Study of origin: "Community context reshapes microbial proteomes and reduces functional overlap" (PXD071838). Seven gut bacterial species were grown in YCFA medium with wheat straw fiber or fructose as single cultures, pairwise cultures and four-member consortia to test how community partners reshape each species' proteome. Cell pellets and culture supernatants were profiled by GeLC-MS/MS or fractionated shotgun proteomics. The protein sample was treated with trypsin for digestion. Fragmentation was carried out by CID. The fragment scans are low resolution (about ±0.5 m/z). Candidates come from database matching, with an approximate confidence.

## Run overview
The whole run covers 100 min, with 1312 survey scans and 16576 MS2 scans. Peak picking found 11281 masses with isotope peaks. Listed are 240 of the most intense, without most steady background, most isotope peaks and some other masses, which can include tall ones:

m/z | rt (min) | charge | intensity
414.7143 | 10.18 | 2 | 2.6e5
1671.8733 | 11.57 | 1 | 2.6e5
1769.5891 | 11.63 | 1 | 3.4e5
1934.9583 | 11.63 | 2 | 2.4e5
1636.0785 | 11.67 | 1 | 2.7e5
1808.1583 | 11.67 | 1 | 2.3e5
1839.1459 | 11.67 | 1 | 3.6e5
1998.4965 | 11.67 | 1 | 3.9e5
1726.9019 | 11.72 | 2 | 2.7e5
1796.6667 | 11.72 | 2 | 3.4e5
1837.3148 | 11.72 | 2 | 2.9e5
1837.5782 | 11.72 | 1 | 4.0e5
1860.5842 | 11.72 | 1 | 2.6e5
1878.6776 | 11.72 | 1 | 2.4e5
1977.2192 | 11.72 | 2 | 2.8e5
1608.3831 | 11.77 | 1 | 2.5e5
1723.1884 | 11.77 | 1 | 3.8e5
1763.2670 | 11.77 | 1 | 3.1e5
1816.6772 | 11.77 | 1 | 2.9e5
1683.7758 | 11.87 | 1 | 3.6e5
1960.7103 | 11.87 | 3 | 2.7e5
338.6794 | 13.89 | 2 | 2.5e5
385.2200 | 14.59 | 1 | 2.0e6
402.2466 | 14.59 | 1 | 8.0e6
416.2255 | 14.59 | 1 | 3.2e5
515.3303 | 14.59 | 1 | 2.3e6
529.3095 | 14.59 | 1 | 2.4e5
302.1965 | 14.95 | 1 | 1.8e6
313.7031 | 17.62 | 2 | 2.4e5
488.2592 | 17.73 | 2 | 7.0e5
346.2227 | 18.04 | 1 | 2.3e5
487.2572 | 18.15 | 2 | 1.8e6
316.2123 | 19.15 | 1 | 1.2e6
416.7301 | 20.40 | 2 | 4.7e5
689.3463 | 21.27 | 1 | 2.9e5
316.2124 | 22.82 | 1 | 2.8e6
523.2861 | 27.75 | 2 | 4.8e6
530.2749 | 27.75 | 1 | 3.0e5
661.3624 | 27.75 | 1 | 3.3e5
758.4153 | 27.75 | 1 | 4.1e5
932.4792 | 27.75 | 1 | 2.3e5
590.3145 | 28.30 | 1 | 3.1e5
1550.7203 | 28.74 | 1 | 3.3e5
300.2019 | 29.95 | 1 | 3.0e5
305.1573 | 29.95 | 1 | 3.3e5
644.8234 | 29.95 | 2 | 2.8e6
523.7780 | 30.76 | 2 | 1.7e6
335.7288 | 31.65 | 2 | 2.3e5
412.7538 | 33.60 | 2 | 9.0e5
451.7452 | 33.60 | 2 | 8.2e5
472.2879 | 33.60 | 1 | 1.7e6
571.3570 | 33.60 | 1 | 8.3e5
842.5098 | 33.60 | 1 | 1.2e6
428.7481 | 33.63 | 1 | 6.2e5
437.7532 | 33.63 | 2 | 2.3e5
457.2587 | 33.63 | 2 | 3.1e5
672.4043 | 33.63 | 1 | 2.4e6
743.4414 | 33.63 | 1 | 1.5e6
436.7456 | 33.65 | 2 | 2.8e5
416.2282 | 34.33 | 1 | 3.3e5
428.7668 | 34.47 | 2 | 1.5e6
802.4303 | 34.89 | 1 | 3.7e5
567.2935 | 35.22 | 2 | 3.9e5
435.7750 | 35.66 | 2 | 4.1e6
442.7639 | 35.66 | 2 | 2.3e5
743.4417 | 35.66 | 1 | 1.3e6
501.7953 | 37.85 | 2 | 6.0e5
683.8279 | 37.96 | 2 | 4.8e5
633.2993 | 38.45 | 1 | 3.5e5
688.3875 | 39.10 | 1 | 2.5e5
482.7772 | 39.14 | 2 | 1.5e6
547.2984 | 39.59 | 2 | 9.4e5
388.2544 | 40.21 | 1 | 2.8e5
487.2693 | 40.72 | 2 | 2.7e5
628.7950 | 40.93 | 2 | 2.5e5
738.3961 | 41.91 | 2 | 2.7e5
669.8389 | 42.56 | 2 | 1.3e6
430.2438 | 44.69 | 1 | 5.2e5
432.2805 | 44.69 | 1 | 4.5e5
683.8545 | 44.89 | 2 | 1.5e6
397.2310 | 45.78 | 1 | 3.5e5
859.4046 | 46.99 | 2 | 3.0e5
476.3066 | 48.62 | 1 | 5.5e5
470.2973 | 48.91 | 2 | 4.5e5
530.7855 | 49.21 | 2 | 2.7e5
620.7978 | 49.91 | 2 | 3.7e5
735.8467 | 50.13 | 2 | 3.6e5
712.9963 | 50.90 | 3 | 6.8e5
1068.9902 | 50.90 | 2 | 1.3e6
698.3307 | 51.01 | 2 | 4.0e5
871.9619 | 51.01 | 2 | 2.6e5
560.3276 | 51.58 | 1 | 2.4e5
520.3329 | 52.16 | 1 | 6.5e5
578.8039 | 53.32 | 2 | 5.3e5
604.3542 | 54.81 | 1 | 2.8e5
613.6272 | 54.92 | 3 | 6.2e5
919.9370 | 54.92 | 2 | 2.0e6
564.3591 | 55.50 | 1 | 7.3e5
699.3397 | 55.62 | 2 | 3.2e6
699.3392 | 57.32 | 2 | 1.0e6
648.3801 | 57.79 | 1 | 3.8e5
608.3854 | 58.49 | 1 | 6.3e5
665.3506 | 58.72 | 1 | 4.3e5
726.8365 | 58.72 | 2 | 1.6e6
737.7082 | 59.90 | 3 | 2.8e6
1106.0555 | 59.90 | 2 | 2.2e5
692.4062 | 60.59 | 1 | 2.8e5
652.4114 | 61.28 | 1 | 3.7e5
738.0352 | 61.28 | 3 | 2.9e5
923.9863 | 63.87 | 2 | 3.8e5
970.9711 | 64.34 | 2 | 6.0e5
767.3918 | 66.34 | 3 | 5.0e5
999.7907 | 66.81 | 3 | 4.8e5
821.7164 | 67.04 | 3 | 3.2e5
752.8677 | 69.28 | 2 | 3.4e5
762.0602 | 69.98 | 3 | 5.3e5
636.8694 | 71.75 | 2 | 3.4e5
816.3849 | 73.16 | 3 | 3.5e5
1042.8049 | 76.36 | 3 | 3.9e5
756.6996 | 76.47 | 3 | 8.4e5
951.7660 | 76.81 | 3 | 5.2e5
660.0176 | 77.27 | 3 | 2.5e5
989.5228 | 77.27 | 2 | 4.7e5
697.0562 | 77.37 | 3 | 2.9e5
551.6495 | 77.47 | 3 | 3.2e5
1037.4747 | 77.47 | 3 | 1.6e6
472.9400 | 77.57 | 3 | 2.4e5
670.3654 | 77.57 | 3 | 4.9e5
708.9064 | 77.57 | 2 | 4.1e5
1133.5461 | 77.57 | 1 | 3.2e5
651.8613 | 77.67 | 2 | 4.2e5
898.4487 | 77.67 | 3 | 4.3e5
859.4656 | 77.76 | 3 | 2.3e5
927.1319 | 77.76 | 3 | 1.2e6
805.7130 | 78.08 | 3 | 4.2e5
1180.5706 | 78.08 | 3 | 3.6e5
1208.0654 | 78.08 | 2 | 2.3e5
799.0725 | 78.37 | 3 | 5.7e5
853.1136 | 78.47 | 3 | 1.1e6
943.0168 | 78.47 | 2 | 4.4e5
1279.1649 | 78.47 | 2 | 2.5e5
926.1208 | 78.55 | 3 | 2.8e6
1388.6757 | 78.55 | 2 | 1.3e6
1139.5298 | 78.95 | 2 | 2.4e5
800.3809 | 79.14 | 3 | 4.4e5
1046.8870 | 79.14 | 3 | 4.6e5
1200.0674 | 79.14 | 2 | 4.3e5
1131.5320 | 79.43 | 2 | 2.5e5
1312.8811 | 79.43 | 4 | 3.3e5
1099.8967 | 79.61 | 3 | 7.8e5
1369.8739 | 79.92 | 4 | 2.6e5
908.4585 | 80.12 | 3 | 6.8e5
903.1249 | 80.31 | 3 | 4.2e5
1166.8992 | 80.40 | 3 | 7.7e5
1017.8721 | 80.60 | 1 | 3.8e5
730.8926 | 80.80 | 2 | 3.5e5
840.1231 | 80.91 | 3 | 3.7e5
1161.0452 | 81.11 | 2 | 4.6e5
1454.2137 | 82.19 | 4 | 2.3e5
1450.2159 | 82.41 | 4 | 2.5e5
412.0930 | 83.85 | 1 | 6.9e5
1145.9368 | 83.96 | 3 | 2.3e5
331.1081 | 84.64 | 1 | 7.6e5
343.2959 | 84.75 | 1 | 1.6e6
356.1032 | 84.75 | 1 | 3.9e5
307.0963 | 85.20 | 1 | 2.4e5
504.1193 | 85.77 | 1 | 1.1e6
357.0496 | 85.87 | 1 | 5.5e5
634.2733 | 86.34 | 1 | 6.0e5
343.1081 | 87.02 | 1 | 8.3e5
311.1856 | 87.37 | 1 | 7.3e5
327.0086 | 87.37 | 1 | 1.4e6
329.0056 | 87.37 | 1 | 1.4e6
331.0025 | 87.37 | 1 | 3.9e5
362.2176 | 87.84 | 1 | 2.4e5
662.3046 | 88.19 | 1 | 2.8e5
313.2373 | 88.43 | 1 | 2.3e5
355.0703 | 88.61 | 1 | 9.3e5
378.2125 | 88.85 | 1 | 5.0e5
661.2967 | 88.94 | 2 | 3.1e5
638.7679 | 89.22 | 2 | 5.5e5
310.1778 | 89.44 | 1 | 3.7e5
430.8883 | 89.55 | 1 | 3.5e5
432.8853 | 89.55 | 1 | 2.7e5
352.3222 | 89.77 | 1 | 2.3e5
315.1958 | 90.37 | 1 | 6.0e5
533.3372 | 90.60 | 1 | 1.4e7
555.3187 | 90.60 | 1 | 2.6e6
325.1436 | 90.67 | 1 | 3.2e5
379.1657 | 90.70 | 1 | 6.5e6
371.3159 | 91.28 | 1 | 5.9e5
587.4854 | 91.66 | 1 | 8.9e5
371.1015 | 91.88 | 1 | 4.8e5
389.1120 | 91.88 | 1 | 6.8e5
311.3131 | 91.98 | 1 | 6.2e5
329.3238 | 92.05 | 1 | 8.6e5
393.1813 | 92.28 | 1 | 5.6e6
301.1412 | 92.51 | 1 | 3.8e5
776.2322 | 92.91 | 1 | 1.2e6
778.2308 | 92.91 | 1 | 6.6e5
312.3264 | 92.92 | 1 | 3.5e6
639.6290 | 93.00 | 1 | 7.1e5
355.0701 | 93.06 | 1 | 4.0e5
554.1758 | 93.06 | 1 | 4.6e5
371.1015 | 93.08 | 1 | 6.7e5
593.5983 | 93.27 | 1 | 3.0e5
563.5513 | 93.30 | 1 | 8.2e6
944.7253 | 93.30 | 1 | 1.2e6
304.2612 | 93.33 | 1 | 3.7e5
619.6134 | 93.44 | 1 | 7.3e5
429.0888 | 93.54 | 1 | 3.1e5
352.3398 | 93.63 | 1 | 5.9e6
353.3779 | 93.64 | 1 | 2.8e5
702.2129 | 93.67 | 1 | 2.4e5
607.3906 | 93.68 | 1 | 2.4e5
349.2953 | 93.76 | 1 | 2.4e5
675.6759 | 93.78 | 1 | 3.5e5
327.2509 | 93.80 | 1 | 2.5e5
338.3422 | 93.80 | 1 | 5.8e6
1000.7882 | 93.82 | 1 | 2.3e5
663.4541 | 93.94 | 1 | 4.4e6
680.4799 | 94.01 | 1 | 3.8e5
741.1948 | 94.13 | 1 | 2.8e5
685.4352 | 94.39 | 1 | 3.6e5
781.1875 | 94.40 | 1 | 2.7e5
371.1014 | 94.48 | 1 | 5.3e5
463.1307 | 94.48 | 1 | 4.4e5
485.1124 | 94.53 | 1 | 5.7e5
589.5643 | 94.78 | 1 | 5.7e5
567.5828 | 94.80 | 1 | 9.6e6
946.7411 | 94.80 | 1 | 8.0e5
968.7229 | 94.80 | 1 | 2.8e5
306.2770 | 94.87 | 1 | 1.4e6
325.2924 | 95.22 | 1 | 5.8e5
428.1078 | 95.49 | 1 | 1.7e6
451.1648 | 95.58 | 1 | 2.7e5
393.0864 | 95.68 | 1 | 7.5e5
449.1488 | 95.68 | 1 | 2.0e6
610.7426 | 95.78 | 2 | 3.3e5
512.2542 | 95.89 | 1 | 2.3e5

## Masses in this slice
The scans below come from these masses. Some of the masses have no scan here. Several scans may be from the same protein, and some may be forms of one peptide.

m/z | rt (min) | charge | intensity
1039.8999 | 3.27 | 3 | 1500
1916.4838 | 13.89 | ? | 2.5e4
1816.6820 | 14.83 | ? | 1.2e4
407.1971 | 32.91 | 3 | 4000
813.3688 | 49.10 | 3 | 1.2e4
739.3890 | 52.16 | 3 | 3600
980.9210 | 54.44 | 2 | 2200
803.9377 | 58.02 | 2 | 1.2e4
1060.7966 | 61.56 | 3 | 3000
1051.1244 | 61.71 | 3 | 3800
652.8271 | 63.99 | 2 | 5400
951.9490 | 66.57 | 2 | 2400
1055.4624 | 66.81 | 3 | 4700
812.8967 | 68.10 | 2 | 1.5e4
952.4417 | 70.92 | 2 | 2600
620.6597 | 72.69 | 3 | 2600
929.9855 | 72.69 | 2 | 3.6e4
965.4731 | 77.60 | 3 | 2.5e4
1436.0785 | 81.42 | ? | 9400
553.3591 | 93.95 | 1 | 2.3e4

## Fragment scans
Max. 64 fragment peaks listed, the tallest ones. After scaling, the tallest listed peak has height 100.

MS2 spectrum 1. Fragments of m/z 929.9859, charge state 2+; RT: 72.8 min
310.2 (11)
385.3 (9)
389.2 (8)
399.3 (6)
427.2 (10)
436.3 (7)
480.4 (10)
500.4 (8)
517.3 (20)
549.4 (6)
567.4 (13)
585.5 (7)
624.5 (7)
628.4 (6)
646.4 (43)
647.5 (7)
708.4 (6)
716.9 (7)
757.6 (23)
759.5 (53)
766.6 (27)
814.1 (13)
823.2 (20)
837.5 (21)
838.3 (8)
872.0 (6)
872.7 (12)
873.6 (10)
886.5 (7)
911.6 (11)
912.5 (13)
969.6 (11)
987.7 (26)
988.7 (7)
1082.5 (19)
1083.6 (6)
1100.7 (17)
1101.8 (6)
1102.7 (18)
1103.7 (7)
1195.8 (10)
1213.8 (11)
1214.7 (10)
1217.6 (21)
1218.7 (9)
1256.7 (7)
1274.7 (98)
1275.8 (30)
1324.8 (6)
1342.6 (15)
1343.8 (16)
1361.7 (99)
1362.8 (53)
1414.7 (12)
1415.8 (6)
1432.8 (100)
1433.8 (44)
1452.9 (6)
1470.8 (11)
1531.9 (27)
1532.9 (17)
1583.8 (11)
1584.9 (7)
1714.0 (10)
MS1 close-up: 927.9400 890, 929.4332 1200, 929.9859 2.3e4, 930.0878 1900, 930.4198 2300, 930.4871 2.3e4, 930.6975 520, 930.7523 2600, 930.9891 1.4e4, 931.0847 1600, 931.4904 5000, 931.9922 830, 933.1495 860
Candidate sequences:
- ITIVASGDDDILEQIEK (confidence 0.99)
Fragment annotation:
389.2 → y3
517.3 → y4
646.4 → y5
759.5 → y6
872.7 → y7
987.7 → y8
1102.7 → y9
1217.6 → y10
1274.7 → y11
1361.7 → y12
1432.8 → y13
716.9 → y13^2
1531.9 → y14
766.6 → y14^2
823.2 → y15^2
427.2 → b4
585.5 → b6
1100.7 → b11
1213.8 → b12
1470.8 → b14
1583.8 → b15
500.4 → y4-NH3
628.4 → y5-H2O
1256.7 → y11-H2O
1343.8 → y12-H2O
1414.7 → y13-H2O
814.1 → y15-H2O^2
310.2 → b3-H2O
480.4 → b5-H2O
567.4 → b6-H2O
624.5 → b7-H2O
1082.5 → b11-H2O
1324.8 → b13-H2O
1452.9 → b14-H2O
399.3 → a4
757.6 → b8 or y14-H2O^2
969.6 → y8-H2O or b10-H2O
647.5 → y5+i
988.7 → y8+i
1101.8 → b11+i
1103.7 → y9+i
1214.7 → b12+i
1218.7 → y10+i
1275.8 → y11+i
1362.8 → y12+i
1433.8 → y13+i
1532.9 → y14+i
1584.9 → b15+i

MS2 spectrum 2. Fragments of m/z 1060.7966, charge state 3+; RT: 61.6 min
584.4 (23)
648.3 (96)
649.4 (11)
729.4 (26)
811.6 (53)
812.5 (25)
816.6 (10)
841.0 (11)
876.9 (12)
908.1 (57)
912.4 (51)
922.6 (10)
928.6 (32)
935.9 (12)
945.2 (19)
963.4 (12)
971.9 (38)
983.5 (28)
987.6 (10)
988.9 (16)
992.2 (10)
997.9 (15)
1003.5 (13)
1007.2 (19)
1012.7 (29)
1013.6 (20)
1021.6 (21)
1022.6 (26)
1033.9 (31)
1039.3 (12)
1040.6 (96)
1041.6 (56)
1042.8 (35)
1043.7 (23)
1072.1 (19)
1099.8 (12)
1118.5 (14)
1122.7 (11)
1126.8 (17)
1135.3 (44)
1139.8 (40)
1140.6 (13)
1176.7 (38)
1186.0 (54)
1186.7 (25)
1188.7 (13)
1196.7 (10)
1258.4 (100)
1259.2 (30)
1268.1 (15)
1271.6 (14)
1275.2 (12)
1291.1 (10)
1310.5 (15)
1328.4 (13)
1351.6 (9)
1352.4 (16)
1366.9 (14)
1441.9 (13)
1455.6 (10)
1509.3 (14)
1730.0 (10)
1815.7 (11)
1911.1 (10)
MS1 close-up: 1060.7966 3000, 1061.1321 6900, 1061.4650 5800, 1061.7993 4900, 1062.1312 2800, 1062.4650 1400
Candidate sequences:
- VEEWGQSSM(ox)EGDYSNVGAVVGATYPEM(ox)GAK (confidence 0.90)
Fragment annotation:
648.3 → y6
811.6 → y7
912.4 → y8
983.5 → y9
1040.6 → y10
1366.9 → y14
729.4 → b6
1351.6 → b12
908.1 → b16^2
971.9 → b18^2
1021.6 → b19^2
1099.8 → b21^2
1135.3 → b22^2
1012.7 → b19-H2O^2
1176.7 → b23-H2O^2
1258.4 → b24-H2O^2
1139.8 → y22^2 or y11
649.4 → y6+i
812.5 → y7+i
1041.6 → y10+i

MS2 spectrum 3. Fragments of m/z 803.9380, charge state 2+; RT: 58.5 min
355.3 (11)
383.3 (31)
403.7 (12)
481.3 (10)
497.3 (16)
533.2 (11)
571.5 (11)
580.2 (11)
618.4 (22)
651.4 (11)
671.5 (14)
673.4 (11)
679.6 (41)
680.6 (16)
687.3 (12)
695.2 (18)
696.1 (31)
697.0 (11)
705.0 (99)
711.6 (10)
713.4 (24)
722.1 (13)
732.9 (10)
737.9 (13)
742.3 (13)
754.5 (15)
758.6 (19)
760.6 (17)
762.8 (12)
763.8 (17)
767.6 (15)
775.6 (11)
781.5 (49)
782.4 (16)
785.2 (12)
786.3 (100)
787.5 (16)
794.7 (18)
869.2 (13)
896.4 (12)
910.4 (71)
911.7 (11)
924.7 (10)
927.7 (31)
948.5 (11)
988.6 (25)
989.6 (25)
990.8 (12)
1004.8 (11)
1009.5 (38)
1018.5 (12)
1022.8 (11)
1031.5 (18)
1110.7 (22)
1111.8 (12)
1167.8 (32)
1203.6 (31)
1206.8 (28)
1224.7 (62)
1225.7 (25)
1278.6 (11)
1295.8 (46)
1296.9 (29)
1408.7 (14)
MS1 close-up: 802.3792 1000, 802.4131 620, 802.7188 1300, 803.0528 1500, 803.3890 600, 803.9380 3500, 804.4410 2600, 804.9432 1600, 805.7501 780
Candidate sequences:
- VVIAGGTVETFESAVK (confidence 0.99)
Fragment annotation:
533.2 → y5
781.5 → y7
910.4 → y8
1009.5 → y9
1110.7 → y10
1167.8 → y11
1224.7 → y12
1295.8 → y13
1408.7 → y14
705.0 → y14^2
754.5 → y15^2
383.3 → b4
497.3 → b6
927.7 → b10
1203.6 → b12
1278.6 → y13-NH3
679.6 → b8-H2O
355.3 → a4
782.4 → y7+i
1111.8 → y10+i
1225.7 → y12+i
1296.9 → y13+i

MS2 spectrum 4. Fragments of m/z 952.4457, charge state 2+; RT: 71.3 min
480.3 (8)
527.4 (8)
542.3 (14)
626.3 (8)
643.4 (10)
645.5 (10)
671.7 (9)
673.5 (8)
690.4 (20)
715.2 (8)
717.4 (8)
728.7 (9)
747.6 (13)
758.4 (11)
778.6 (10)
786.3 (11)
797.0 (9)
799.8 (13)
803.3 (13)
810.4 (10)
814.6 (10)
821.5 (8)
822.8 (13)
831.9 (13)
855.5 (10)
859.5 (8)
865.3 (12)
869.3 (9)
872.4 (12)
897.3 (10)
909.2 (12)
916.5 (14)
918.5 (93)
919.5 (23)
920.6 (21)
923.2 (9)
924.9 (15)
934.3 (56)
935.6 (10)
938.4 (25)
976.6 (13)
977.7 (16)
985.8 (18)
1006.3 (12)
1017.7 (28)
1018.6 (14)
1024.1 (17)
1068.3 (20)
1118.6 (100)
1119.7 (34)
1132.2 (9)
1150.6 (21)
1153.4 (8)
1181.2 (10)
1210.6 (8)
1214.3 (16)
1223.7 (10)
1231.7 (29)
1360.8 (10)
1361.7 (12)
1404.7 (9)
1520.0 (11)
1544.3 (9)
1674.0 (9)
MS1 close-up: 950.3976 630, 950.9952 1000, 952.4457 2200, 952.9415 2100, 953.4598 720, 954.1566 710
Candidate sequences:
- IEN(deam)GEEITVDLDLDDGR (confidence 0.80)
Fragment annotation:
690.4 → y6
918.5 → y8
1017.7 → y9
1118.6 → y10
1231.7 → y11
1360.8 → y12
673.5 → b6
527.4 → b5-NH3
758.4 → a7
859.5 → a8
919.5 → y8+i
1018.6 → y9+i
1119.7 → y10+i

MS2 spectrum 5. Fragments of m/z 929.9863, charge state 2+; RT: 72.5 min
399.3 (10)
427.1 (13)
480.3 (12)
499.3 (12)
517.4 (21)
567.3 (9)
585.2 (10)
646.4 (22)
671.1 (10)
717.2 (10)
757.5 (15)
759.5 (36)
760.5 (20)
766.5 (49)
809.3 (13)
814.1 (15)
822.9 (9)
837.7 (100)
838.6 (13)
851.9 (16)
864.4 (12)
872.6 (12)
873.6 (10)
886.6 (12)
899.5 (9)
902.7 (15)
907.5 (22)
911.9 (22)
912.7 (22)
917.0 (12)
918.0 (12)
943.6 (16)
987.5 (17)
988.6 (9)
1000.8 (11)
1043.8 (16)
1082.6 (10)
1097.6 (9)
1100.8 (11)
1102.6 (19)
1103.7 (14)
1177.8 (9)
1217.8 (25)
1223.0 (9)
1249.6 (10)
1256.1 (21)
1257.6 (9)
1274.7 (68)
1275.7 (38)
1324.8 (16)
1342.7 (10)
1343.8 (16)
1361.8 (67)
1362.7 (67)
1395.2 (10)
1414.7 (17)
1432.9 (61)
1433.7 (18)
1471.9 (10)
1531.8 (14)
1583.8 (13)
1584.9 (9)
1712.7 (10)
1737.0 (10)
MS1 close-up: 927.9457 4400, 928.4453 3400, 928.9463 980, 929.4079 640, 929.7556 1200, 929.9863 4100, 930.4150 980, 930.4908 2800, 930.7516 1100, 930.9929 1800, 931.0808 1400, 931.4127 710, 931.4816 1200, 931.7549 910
Same precursor as scan 1 and at about the same time. Shared peaks include scan 1's y9, y10, y11, y12, y13, y13^2, y14 and y14^2.
Candidate sequences:
- ITIVASGDDDILEQIEK (confidence 0.99)
Fragment annotation:
517.4 → y4
646.4 → y5
759.5 → y6
872.6 → y7
1102.6 → y9
1217.8 → y10
1274.7 → y11
1361.8 → y12
1432.9 → y13
717.2 → y13^2
1531.8 → y14
766.5 → y14^2
757.5 → b8
1100.8 → b11
1342.7 → b13
1583.8 → b15
1343.8 → y12-H2O
1414.7 → y13-H2O
480.3 → b5-H2O
1082.6 → b11-H2O
1324.8 → b13-H2O
399.3 → a4
987.5 → b10 or y8
760.5 → y6+i
1103.7 → y9+i
1275.7 → y11+i
1362.7 → y12+i
1433.7 → y13+i
1584.9 → b15+i

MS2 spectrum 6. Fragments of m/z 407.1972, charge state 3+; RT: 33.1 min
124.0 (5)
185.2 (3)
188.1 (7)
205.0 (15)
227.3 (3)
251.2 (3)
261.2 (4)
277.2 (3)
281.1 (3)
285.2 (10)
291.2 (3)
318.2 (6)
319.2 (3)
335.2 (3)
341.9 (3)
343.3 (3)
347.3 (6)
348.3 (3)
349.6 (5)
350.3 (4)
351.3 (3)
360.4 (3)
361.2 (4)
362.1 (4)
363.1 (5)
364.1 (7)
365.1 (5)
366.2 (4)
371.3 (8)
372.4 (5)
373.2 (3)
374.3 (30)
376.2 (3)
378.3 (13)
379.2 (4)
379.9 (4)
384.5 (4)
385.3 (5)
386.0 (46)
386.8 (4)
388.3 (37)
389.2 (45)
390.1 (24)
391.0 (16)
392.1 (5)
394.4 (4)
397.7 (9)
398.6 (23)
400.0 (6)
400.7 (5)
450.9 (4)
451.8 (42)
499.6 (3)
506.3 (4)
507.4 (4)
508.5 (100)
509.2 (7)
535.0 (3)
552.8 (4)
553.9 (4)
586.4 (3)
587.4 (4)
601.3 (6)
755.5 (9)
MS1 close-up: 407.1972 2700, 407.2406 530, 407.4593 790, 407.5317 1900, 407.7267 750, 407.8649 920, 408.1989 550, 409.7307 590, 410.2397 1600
Candidate sequences:
- GM(ox)LFADDHVAK (confidence 0.99)
Fragment annotation:
285.2 → y5^2
755.5 → y7
378.3 → y7^2
451.8 → y8^2
508.5 → y9^2
388.3 → y10^3
205.0 → b2
318.2 → b3

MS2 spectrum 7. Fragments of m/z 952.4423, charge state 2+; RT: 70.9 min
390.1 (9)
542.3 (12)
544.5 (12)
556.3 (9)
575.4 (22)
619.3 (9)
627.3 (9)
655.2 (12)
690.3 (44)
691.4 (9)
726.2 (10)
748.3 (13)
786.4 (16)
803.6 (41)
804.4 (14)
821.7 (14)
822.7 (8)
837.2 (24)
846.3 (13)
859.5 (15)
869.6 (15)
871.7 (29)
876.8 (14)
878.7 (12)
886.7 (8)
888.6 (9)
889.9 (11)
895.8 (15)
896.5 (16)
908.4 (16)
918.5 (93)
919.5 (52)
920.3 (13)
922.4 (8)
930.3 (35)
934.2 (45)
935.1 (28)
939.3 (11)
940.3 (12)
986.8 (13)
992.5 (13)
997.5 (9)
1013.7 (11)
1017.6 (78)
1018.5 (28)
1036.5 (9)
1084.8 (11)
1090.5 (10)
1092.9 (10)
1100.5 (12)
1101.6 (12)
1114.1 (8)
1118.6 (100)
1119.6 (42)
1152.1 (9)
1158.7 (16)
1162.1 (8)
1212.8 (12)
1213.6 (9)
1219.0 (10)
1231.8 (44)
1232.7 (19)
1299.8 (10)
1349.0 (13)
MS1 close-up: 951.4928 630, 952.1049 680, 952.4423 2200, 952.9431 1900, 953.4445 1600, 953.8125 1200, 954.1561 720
Candidate sequences:
- IEN(deam)GEEITVDLDLDDGR (confidence 0.90)
Fragment annotation:
575.4 → y5
690.3 → y6
803.6 → y7
918.5 → y8
1017.6 → y9
1118.6 → y10
1231.8 → y11
786.4 → b7
869.6 → b8-H2O
859.5 → a8
691.4 → y6+i
919.5 → y8+i
1018.5 → y9+i
1119.6 → y10+i
1232.7 → y11+i

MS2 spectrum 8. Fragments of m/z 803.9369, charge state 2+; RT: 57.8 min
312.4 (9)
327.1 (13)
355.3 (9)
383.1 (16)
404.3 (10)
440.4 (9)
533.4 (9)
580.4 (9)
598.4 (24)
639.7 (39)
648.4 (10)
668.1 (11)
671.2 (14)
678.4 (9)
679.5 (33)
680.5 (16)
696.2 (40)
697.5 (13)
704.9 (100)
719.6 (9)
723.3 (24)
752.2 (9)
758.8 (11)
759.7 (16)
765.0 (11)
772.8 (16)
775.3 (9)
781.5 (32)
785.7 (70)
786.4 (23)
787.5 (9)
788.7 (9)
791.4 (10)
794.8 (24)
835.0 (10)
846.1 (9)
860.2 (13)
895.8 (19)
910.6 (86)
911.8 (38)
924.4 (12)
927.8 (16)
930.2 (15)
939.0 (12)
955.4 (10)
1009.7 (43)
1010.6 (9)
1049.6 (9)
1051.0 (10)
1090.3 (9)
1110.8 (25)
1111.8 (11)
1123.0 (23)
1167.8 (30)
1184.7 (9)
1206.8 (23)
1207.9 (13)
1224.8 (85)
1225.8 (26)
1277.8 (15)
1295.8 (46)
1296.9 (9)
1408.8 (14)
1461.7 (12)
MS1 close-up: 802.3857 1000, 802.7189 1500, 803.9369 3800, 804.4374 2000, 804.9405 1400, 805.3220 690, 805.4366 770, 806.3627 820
The same precursor as scan 3. The peaks in common include that scan's y8, y9, y10, y11, y12, y13, y14 and y14^2.
Candidate sequences:
- VVIAGGTVETFESAVK (confidence 0.99)
Fragment annotation:
404.3 → y4
533.4 → y5
680.5 → y6
781.5 → y7
910.6 → y8
1009.7 → y9
1110.8 → y10
1167.8 → y11
1224.8 → y12
1295.8 → y13
648.4 → y13^2
1408.8 → y14
704.9 → y14^2
312.4 → b3
440.4 → b5
598.4 → b7
697.5 → b8
927.8 → b10
1206.8 → y12-H2O
639.7 → y13-H2O^2
696.2 → y14-H2O^2
580.4 → b7-H2O
679.5 → b8-H2O
355.3 → a4
911.8 → y8+i
1010.6 → y9+i
1111.8 → y10+i
1207.9 → y12-H2O+i
1225.8 → y12+i
1296.9 → y13+i

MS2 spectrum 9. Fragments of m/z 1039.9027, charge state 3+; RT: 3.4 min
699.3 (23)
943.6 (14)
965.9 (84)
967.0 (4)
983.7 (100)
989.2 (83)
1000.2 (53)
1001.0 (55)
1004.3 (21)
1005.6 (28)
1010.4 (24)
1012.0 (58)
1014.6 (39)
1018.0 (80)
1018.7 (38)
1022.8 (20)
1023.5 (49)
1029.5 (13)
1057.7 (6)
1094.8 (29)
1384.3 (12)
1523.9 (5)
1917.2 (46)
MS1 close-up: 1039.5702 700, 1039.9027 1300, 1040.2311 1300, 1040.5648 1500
Candidate sequences: unassigned

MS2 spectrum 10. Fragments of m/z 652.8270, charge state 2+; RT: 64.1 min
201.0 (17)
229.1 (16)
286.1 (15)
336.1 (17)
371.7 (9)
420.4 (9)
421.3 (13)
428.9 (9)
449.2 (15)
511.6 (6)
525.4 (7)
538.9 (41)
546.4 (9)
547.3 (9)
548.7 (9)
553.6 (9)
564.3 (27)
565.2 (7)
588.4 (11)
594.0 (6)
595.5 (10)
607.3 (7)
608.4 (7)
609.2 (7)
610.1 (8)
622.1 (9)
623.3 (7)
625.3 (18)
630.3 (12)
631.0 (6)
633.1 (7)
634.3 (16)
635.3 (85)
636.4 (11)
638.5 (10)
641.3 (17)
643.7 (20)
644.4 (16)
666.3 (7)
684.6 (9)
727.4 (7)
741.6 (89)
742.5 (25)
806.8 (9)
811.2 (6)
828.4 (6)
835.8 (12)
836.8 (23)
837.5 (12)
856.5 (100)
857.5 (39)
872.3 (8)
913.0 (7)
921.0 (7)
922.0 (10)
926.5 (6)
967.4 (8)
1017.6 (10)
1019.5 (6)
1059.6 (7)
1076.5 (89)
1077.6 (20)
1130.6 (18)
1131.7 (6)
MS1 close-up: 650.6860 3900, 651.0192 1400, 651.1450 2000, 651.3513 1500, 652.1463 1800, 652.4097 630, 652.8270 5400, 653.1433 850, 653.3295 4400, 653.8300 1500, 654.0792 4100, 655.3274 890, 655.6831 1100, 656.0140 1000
Candidate sequences:
- DIGYDPENLIR (confidence 0.99)
Fragment annotation:
644.4 → y5
741.6 → y6
856.5 → y7
428.9 → y7^2
1019.5 → y8
1076.5 → y9
538.9 → y9^2
595.5 → y10^2
229.1 → b2
286.1 → b3
449.2 → b4
564.3 → b5
1017.6 → b9
1130.6 → b10
1059.6 → y9-NH3
421.3 → a4
643.7 → parent-H2O^2
565.2 → b5+i
742.5 → y6+i
857.5 → y7+i
1077.6 → y9+i
1131.7 → b10+i

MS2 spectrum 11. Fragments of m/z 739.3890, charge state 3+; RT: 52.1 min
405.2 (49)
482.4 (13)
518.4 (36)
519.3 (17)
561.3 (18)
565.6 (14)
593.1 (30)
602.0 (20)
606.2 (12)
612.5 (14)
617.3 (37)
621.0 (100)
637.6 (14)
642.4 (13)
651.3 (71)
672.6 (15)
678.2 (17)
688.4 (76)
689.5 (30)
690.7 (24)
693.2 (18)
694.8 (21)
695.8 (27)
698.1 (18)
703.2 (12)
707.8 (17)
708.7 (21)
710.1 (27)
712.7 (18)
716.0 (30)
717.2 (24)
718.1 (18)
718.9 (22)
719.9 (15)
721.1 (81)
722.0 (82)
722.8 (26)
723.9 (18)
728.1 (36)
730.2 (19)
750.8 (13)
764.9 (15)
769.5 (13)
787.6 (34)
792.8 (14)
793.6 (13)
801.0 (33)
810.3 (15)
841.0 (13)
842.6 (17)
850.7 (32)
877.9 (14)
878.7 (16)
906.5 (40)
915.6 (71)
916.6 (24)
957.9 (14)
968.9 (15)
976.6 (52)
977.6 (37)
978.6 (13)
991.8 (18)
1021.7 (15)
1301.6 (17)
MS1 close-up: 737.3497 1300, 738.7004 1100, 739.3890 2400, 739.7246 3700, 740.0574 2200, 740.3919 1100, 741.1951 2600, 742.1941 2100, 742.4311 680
Candidate sequences:
- YAVKPGDTGSPEVQVAVLTER (confidence 0.99)
Fragment annotation:
405.2 → y3
518.4 → y4
617.3 → y5
688.4 → y6
787.6 → y7
915.6 → y8
621.0 → y11^2
693.2 → y13^2
877.9 → y17^2
991.8 → y19^2
976.6 → b10
602.0 → b12^2
1301.6 → b13
651.3 → b13^2
764.9 → b15^2
906.5 → b18^2
1021.7 → b20^2
769.5 → y7-H2O
642.4 → b13-H2O^2
841.0 → b17-H2O^2
689.5 → y6+i
916.6 → y8+i
977.6 → b10+i

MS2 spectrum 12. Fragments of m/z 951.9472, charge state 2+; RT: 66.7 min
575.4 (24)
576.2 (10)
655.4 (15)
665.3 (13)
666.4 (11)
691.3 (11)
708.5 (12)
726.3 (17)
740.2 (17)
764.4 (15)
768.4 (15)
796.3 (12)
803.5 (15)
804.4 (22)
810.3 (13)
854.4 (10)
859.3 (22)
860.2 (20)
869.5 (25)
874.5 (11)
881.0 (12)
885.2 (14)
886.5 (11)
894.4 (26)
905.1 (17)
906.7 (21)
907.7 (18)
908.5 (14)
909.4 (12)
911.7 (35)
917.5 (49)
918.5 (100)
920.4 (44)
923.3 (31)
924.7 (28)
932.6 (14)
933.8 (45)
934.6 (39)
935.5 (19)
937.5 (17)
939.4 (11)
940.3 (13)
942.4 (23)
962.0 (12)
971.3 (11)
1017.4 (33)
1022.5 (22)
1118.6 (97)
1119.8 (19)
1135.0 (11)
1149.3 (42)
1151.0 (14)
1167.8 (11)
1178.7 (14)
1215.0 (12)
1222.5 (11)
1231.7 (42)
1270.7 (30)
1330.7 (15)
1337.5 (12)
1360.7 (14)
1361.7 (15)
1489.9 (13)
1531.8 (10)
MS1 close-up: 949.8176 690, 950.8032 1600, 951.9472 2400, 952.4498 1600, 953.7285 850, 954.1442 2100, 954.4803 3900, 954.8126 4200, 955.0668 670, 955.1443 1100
Against scan 7, this peptide measures about 0.99 Da lighter. The peaks in common include that scan's y5, y7, y8, y9, y10 and y11.
Candidate sequences:
- IENGEEITVDLDLDDGR (confidence 0.99)
Fragment annotation:
575.4 → y5
803.5 → y7
918.5 → y8
1017.4 → y9
1118.6 → y10
1231.7 → y11
1360.7 → y12
1489.9 → y13
886.5 → b8
655.4 → b6-NH3
768.4 → b7-NH3
869.5 → b8-NH3
576.2 → y5+i
1119.8 → y10+i

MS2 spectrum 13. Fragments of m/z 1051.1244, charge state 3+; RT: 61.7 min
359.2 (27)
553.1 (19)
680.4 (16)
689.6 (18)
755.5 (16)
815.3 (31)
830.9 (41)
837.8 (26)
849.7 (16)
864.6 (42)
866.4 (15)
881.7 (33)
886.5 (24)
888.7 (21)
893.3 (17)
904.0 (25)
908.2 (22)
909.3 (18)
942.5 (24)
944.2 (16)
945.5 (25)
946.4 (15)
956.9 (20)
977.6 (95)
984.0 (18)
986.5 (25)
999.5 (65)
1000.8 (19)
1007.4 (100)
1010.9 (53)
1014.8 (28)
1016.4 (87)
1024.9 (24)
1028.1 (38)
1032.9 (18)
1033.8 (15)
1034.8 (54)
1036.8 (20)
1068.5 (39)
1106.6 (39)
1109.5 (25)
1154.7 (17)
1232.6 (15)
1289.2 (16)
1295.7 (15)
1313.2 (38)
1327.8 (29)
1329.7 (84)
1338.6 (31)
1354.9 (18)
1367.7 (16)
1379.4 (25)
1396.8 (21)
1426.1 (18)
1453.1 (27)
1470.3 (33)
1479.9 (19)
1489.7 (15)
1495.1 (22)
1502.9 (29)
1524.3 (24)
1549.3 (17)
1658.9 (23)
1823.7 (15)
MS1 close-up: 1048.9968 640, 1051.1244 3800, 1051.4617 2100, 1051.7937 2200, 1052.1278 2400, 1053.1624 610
Candidate sequences:
- SPDGAVESTGDDLTGGNSDGGDDETLNVDLTK (confidence 0.90)
Fragment annotation:
689.6 → y6
904.0 → y18^2
1010.9 → y20^2
1068.5 → y21^2
1154.7 → y23^2
1313.2 → y26^2
1016.4 → b11
830.9 → b18^2
888.7 → b19^2
1289.2 → b27^2
1338.6 → b28^2
1453.1 → b30^2
886.5 → y8-NH3
866.4 → y17-H2O^2
1329.7 → b28-H2O^2
945.5 → b21^2 or y19-H2O^2

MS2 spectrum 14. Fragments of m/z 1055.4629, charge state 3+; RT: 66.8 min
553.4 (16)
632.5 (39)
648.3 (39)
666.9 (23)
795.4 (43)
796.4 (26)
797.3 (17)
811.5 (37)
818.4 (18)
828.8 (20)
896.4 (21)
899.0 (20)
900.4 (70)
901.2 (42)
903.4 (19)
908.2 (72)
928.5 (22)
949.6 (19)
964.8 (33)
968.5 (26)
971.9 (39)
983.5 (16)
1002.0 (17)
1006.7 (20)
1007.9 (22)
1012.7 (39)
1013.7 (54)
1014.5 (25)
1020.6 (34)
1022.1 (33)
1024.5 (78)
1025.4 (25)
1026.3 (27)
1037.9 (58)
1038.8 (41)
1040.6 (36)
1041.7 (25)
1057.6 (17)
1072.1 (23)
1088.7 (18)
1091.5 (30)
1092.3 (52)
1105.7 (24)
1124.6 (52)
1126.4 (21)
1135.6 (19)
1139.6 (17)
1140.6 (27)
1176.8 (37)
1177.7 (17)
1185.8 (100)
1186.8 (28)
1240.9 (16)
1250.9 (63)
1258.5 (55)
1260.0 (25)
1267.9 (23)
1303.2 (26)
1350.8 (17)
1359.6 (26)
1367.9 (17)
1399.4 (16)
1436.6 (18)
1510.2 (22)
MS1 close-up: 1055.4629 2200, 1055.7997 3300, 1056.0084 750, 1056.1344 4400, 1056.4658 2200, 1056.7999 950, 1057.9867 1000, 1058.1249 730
Compared with scan 2, the neutral mass is about 16.00 Da lighter. Recurring here: that scan's b16^2 and b18^2. Moved by the same mass: that scan's y6 to 632.5, y7 to 795.4, y8 to 896.4, y10 to 1024.5, y14 to 1350.8.
Candidate sequences:
- VEEWGQSSM(ox)EGDYSNVGAVVGATYPEMGAK (confidence 0.75)
- VEEWGQSSMEGDYSNVGAVVGATYPEM(ox)GAK (confidence 0.15)
Localization is not certain.
Fragment annotation for the leading candidate:
632.5 → y6
795.4 → y7
896.4 → y8
1024.5 → y10
1350.8 → y14
964.8 → y19^2
903.4 → b8
908.2 → b16^2
971.9 → b18^2
1185.8 → b23^2
1012.7 → b19-H2O^2
1176.8 → b23-H2O^2
1436.6 → b27-H2O^2
796.4 → y7+i
1025.4 → y10+i

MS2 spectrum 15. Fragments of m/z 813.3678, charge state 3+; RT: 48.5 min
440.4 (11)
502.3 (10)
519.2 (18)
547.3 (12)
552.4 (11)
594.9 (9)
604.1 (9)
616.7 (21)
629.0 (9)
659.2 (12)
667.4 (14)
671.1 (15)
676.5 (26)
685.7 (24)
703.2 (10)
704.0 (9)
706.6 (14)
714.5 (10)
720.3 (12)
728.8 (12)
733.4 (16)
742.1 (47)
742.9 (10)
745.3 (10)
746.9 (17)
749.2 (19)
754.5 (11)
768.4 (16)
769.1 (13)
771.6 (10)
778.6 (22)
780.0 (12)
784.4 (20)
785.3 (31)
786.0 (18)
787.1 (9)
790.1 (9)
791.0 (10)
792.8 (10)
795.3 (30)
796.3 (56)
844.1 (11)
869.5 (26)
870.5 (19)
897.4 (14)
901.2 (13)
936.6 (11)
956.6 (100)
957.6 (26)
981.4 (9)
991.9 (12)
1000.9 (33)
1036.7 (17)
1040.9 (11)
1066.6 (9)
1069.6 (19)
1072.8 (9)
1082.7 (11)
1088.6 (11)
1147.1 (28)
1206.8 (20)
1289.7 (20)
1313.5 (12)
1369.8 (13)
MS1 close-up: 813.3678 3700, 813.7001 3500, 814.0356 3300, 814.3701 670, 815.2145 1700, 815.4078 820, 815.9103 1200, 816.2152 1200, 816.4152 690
Candidate sequences:
- YVSKGEGDAELGYISDDAEYEK (confidence 0.90)
Fragment annotation:
754.5 → y6
869.5 → y7
956.6 → y8
1069.6 → y9
1289.7 → y11
981.4 → y18^2
1088.6 → y20^2
1036.7 → b10
519.2 → b10^2
1206.8 → b12
604.1 → b12^2
1369.8 → b13
685.7 → b13^2
742.1 → b14^2
785.3 → b15^2
676.5 → b13-H2O^2
957.6 → y8+i

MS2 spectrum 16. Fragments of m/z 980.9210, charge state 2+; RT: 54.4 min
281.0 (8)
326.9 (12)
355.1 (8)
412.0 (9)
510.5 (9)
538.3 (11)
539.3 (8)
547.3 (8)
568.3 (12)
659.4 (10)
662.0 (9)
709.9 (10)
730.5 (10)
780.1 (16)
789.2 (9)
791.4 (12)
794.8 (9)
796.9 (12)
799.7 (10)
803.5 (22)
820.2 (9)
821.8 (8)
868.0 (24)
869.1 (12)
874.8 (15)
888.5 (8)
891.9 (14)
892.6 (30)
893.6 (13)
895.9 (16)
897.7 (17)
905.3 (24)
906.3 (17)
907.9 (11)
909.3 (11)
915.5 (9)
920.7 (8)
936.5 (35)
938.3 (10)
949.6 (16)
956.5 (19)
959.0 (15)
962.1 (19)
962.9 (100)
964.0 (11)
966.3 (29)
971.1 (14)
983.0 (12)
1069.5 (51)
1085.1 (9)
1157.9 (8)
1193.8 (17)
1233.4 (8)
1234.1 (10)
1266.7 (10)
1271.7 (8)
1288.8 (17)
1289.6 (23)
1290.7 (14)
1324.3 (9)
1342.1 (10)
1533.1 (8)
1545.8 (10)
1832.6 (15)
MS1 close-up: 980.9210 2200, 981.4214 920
Compared with scan 15, this peptide measures about 477.25 Da lighter. Shared peaks include scan 15's y8, y9 and y11. Shifted by that mass: that scan's b13 to 892.6 (b9 here).
Candidate sequences:
- GEGDAELGYISDDAEYEK (confidence 0.90)
Fragment annotation:
568.3 → y4
956.5 → y8
1069.5 → y9
1289.6 → y11
892.6 → b9
1271.7 → y11-H2O
412.0 → b5-H2O
893.6 → b9+i
1290.7 → y11+i

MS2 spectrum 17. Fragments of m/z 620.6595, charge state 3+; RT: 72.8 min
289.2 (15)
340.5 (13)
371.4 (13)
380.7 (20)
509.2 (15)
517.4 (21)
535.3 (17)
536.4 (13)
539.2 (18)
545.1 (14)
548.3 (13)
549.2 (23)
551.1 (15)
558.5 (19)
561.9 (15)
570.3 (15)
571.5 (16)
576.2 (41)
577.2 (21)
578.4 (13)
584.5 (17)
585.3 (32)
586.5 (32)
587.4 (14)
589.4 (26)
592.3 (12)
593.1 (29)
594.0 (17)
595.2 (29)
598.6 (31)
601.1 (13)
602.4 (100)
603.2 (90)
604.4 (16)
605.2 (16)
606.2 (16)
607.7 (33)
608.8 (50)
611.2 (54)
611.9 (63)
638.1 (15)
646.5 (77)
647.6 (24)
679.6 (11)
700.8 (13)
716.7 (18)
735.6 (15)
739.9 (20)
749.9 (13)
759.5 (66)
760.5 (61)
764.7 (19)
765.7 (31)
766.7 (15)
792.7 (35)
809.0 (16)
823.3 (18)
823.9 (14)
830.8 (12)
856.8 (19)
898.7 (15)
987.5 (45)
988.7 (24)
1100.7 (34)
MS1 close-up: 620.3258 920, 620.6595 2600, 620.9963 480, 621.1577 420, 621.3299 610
Candidate sequences:
- ITIVASGDDDILEQIEK selected as M+1 (confidence 0.99)
Fragment annotation:
517.4 → y4
646.5 → y5
759.5 → y6
638.1 → y11^2
823.3 → y15^2
585.3 → b6
1100.7 → b11
551.1 → b11^2
607.7 → b12^2
792.7 → b15^2
598.6 → b12-H2O^2
987.5 → b10 or y8
647.6 → y5+i

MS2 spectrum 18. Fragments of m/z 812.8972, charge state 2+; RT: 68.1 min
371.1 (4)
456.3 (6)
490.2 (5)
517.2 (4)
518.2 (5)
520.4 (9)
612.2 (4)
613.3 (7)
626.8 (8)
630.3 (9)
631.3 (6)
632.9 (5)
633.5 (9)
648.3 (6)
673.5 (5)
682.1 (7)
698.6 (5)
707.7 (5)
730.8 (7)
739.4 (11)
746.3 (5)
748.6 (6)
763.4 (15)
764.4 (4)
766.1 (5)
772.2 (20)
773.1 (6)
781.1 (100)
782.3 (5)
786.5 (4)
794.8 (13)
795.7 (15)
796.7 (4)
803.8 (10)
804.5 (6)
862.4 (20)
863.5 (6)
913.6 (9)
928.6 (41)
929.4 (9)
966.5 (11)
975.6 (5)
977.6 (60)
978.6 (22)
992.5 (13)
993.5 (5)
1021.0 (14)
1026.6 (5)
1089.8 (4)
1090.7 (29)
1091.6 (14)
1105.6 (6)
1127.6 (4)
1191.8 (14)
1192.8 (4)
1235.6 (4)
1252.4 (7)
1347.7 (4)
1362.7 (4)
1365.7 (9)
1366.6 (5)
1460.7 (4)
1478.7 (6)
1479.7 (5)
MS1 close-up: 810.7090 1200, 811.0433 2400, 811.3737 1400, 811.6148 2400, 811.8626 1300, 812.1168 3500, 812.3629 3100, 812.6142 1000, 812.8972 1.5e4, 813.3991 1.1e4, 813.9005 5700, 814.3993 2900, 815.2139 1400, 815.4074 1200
Candidate sequences: unassigned

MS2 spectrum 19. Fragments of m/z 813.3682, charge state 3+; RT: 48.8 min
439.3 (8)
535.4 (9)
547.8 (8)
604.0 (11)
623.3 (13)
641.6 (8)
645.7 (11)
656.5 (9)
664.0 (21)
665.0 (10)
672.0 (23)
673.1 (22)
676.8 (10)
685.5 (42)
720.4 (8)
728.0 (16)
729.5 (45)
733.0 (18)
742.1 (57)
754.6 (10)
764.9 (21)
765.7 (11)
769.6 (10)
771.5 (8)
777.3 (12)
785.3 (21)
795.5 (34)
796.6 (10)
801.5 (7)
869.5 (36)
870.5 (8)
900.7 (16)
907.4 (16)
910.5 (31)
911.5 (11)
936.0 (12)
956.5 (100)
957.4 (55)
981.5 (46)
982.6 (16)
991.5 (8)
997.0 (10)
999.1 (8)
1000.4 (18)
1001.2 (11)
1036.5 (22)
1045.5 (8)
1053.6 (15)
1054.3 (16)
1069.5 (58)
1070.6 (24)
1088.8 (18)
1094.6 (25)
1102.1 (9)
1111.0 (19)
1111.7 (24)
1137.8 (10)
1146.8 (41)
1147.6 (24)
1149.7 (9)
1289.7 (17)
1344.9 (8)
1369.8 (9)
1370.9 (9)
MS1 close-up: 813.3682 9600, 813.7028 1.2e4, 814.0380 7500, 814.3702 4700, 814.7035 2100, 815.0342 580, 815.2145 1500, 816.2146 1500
The same precursor as scan 15 and at about the same time. Shared peaks include that scan's b13^2, b14^2, b15^2, y7, y8, y9, y11 and y20^2.
Candidate sequences:
- YVSKGEGDAELGYISDDAEYEK (confidence 0.99)
Fragment annotation:
439.3 → y3
869.5 → y7
956.5 → y8
1069.5 → y9
1289.7 → y11
1045.5 → y19^2
1088.8 → y20^2
535.4 → b5
907.4 → b9
1036.5 → b10
1149.7 → b11
604.0 → b12^2
1369.8 → b13
685.5 → b13^2
742.1 → b14^2
785.3 → b15^2
900.7 → b17^2
936.0 → b18^2
1000.4 → b19^2
1146.8 → b21^2
733.0 → b14-H2O^2
991.5 → b19-H2O^2
870.5 → y7+i
957.4 → y8+i
1070.6 → y9+i
1370.9 → b13+i

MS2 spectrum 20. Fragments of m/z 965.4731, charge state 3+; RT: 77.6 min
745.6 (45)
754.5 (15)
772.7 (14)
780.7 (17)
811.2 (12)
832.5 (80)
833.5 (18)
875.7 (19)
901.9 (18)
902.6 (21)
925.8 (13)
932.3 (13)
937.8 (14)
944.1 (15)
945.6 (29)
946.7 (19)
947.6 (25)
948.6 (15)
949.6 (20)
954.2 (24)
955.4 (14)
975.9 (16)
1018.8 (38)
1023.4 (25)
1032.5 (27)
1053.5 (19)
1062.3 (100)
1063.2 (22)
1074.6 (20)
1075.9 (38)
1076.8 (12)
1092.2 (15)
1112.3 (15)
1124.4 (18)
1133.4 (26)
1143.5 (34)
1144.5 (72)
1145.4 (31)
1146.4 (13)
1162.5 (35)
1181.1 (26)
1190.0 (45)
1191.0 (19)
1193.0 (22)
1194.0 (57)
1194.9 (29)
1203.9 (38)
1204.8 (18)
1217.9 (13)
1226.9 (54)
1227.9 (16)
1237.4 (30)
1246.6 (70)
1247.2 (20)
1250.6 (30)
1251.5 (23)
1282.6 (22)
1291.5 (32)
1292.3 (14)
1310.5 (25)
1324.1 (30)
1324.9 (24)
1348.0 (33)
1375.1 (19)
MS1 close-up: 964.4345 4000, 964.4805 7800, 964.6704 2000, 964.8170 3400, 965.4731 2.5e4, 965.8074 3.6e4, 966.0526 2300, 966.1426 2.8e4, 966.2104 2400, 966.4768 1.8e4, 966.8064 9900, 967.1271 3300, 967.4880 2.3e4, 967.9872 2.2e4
Candidate sequences:
- SILEETVSEAM(ox)EDKIEELSDIIQEK (confidence 0.99)
Fragment annotation:
745.6 → y6
832.5 → y7
945.6 → y8
1074.6 → y9
1203.9 → y10
780.7 → y13^2
954.2 → y16^2
1018.8 → y17^2
1062.3 → y18^2
1162.5 → y20^2
1226.9 → y21^2
1291.5 → y22^2
1348.0 → y23^2
1075.9 → b19^2
1133.4 → b20^2
1190.0 → b21^2
1246.6 → b22^2
1310.5 → b23^2
754.5 → b7-H2O
833.5 → y7+i
946.7 → y8+i
1204.8 → y10+i

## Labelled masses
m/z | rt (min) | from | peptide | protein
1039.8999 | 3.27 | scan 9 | not assigned | -
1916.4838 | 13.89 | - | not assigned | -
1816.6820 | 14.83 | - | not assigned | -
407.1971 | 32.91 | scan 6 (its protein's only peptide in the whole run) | GM(ox)LFADDHVAK | Uncharacterized membrane protein (A0A1M5YVX4) (rests on one peptide)
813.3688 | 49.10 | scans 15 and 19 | YVSKGEGDAELGYISDDAEYEK | DUF1292 domain-containing protein (A0A1M5WM32)
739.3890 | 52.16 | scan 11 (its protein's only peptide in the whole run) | YAVKPGDTGSPEVQVAVLTER | rpsO (rests on one peptide)
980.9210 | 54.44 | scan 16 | GEGDAELGYISDDAEYEK | DUF1292 domain-containing protein (A0A1M5WM32)
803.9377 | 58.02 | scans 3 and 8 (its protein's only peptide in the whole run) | VVIAGGTVETFESAVK | Threonine dehydrogenase (A0A1M5YFM8) (rests on one peptide)
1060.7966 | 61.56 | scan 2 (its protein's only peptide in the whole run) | VEEWGQSSM(ox)EGDYSNVGAVVGATYPEM(ox)GAK | pyrF (rests on one peptide)
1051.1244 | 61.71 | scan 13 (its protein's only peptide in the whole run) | SPDGAVESTGDDLTGGNSDGGDDETLNVDLTK | cdrC (rests on one peptide)
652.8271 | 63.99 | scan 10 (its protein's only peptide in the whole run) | DIGYDPENLIR | Uncharacterized membrane protein (A0A1M5TY89) (rests on one peptide)
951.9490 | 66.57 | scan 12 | IENGEEITVDLDLDDGR | DUF1292 domain-containing protein (A0A1M5WM32)
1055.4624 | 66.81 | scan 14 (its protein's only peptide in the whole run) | VEEWGQSSM(ox)EGDYSNVGAVVGATYPEMGAK (site uncertain) | pyrF (rests on one peptide)
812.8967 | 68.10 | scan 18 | not assigned | -
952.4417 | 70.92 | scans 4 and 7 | IEN(deam)GEEITVDLDLDDGR | DUF1292 domain-containing protein (A0A1M5WM32)
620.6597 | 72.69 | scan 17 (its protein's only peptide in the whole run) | ITIVASGDDDILEQIEK selected as M+1 | Acetolactate synthase small subunit (A0A1M6DWL9) (rests on one peptide)
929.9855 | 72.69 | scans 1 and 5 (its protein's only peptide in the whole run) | ITIVASGDDDILEQIEK | Acetolactate synthase small subunit (A0A1M6DWL9) (rests on one peptide)
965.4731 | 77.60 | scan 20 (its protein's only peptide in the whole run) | SILEETVSEAM(ox)EDKIEELSDIIQEK | Uncharacterized protein (A0A1M5X5K5) (rests on one peptide)
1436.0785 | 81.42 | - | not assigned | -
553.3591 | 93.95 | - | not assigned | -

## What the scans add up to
- Scans 7, 12, 15, 16 and 19: 3 peptides of DUF1292 domain-containing protein (SAMN02745229_01070, A0A1M5WM32, Butyrivibrio fibrisolvens). These scans cover residues 14-30 and 69-90 of its 119 residues. Scan 4 may belong here too.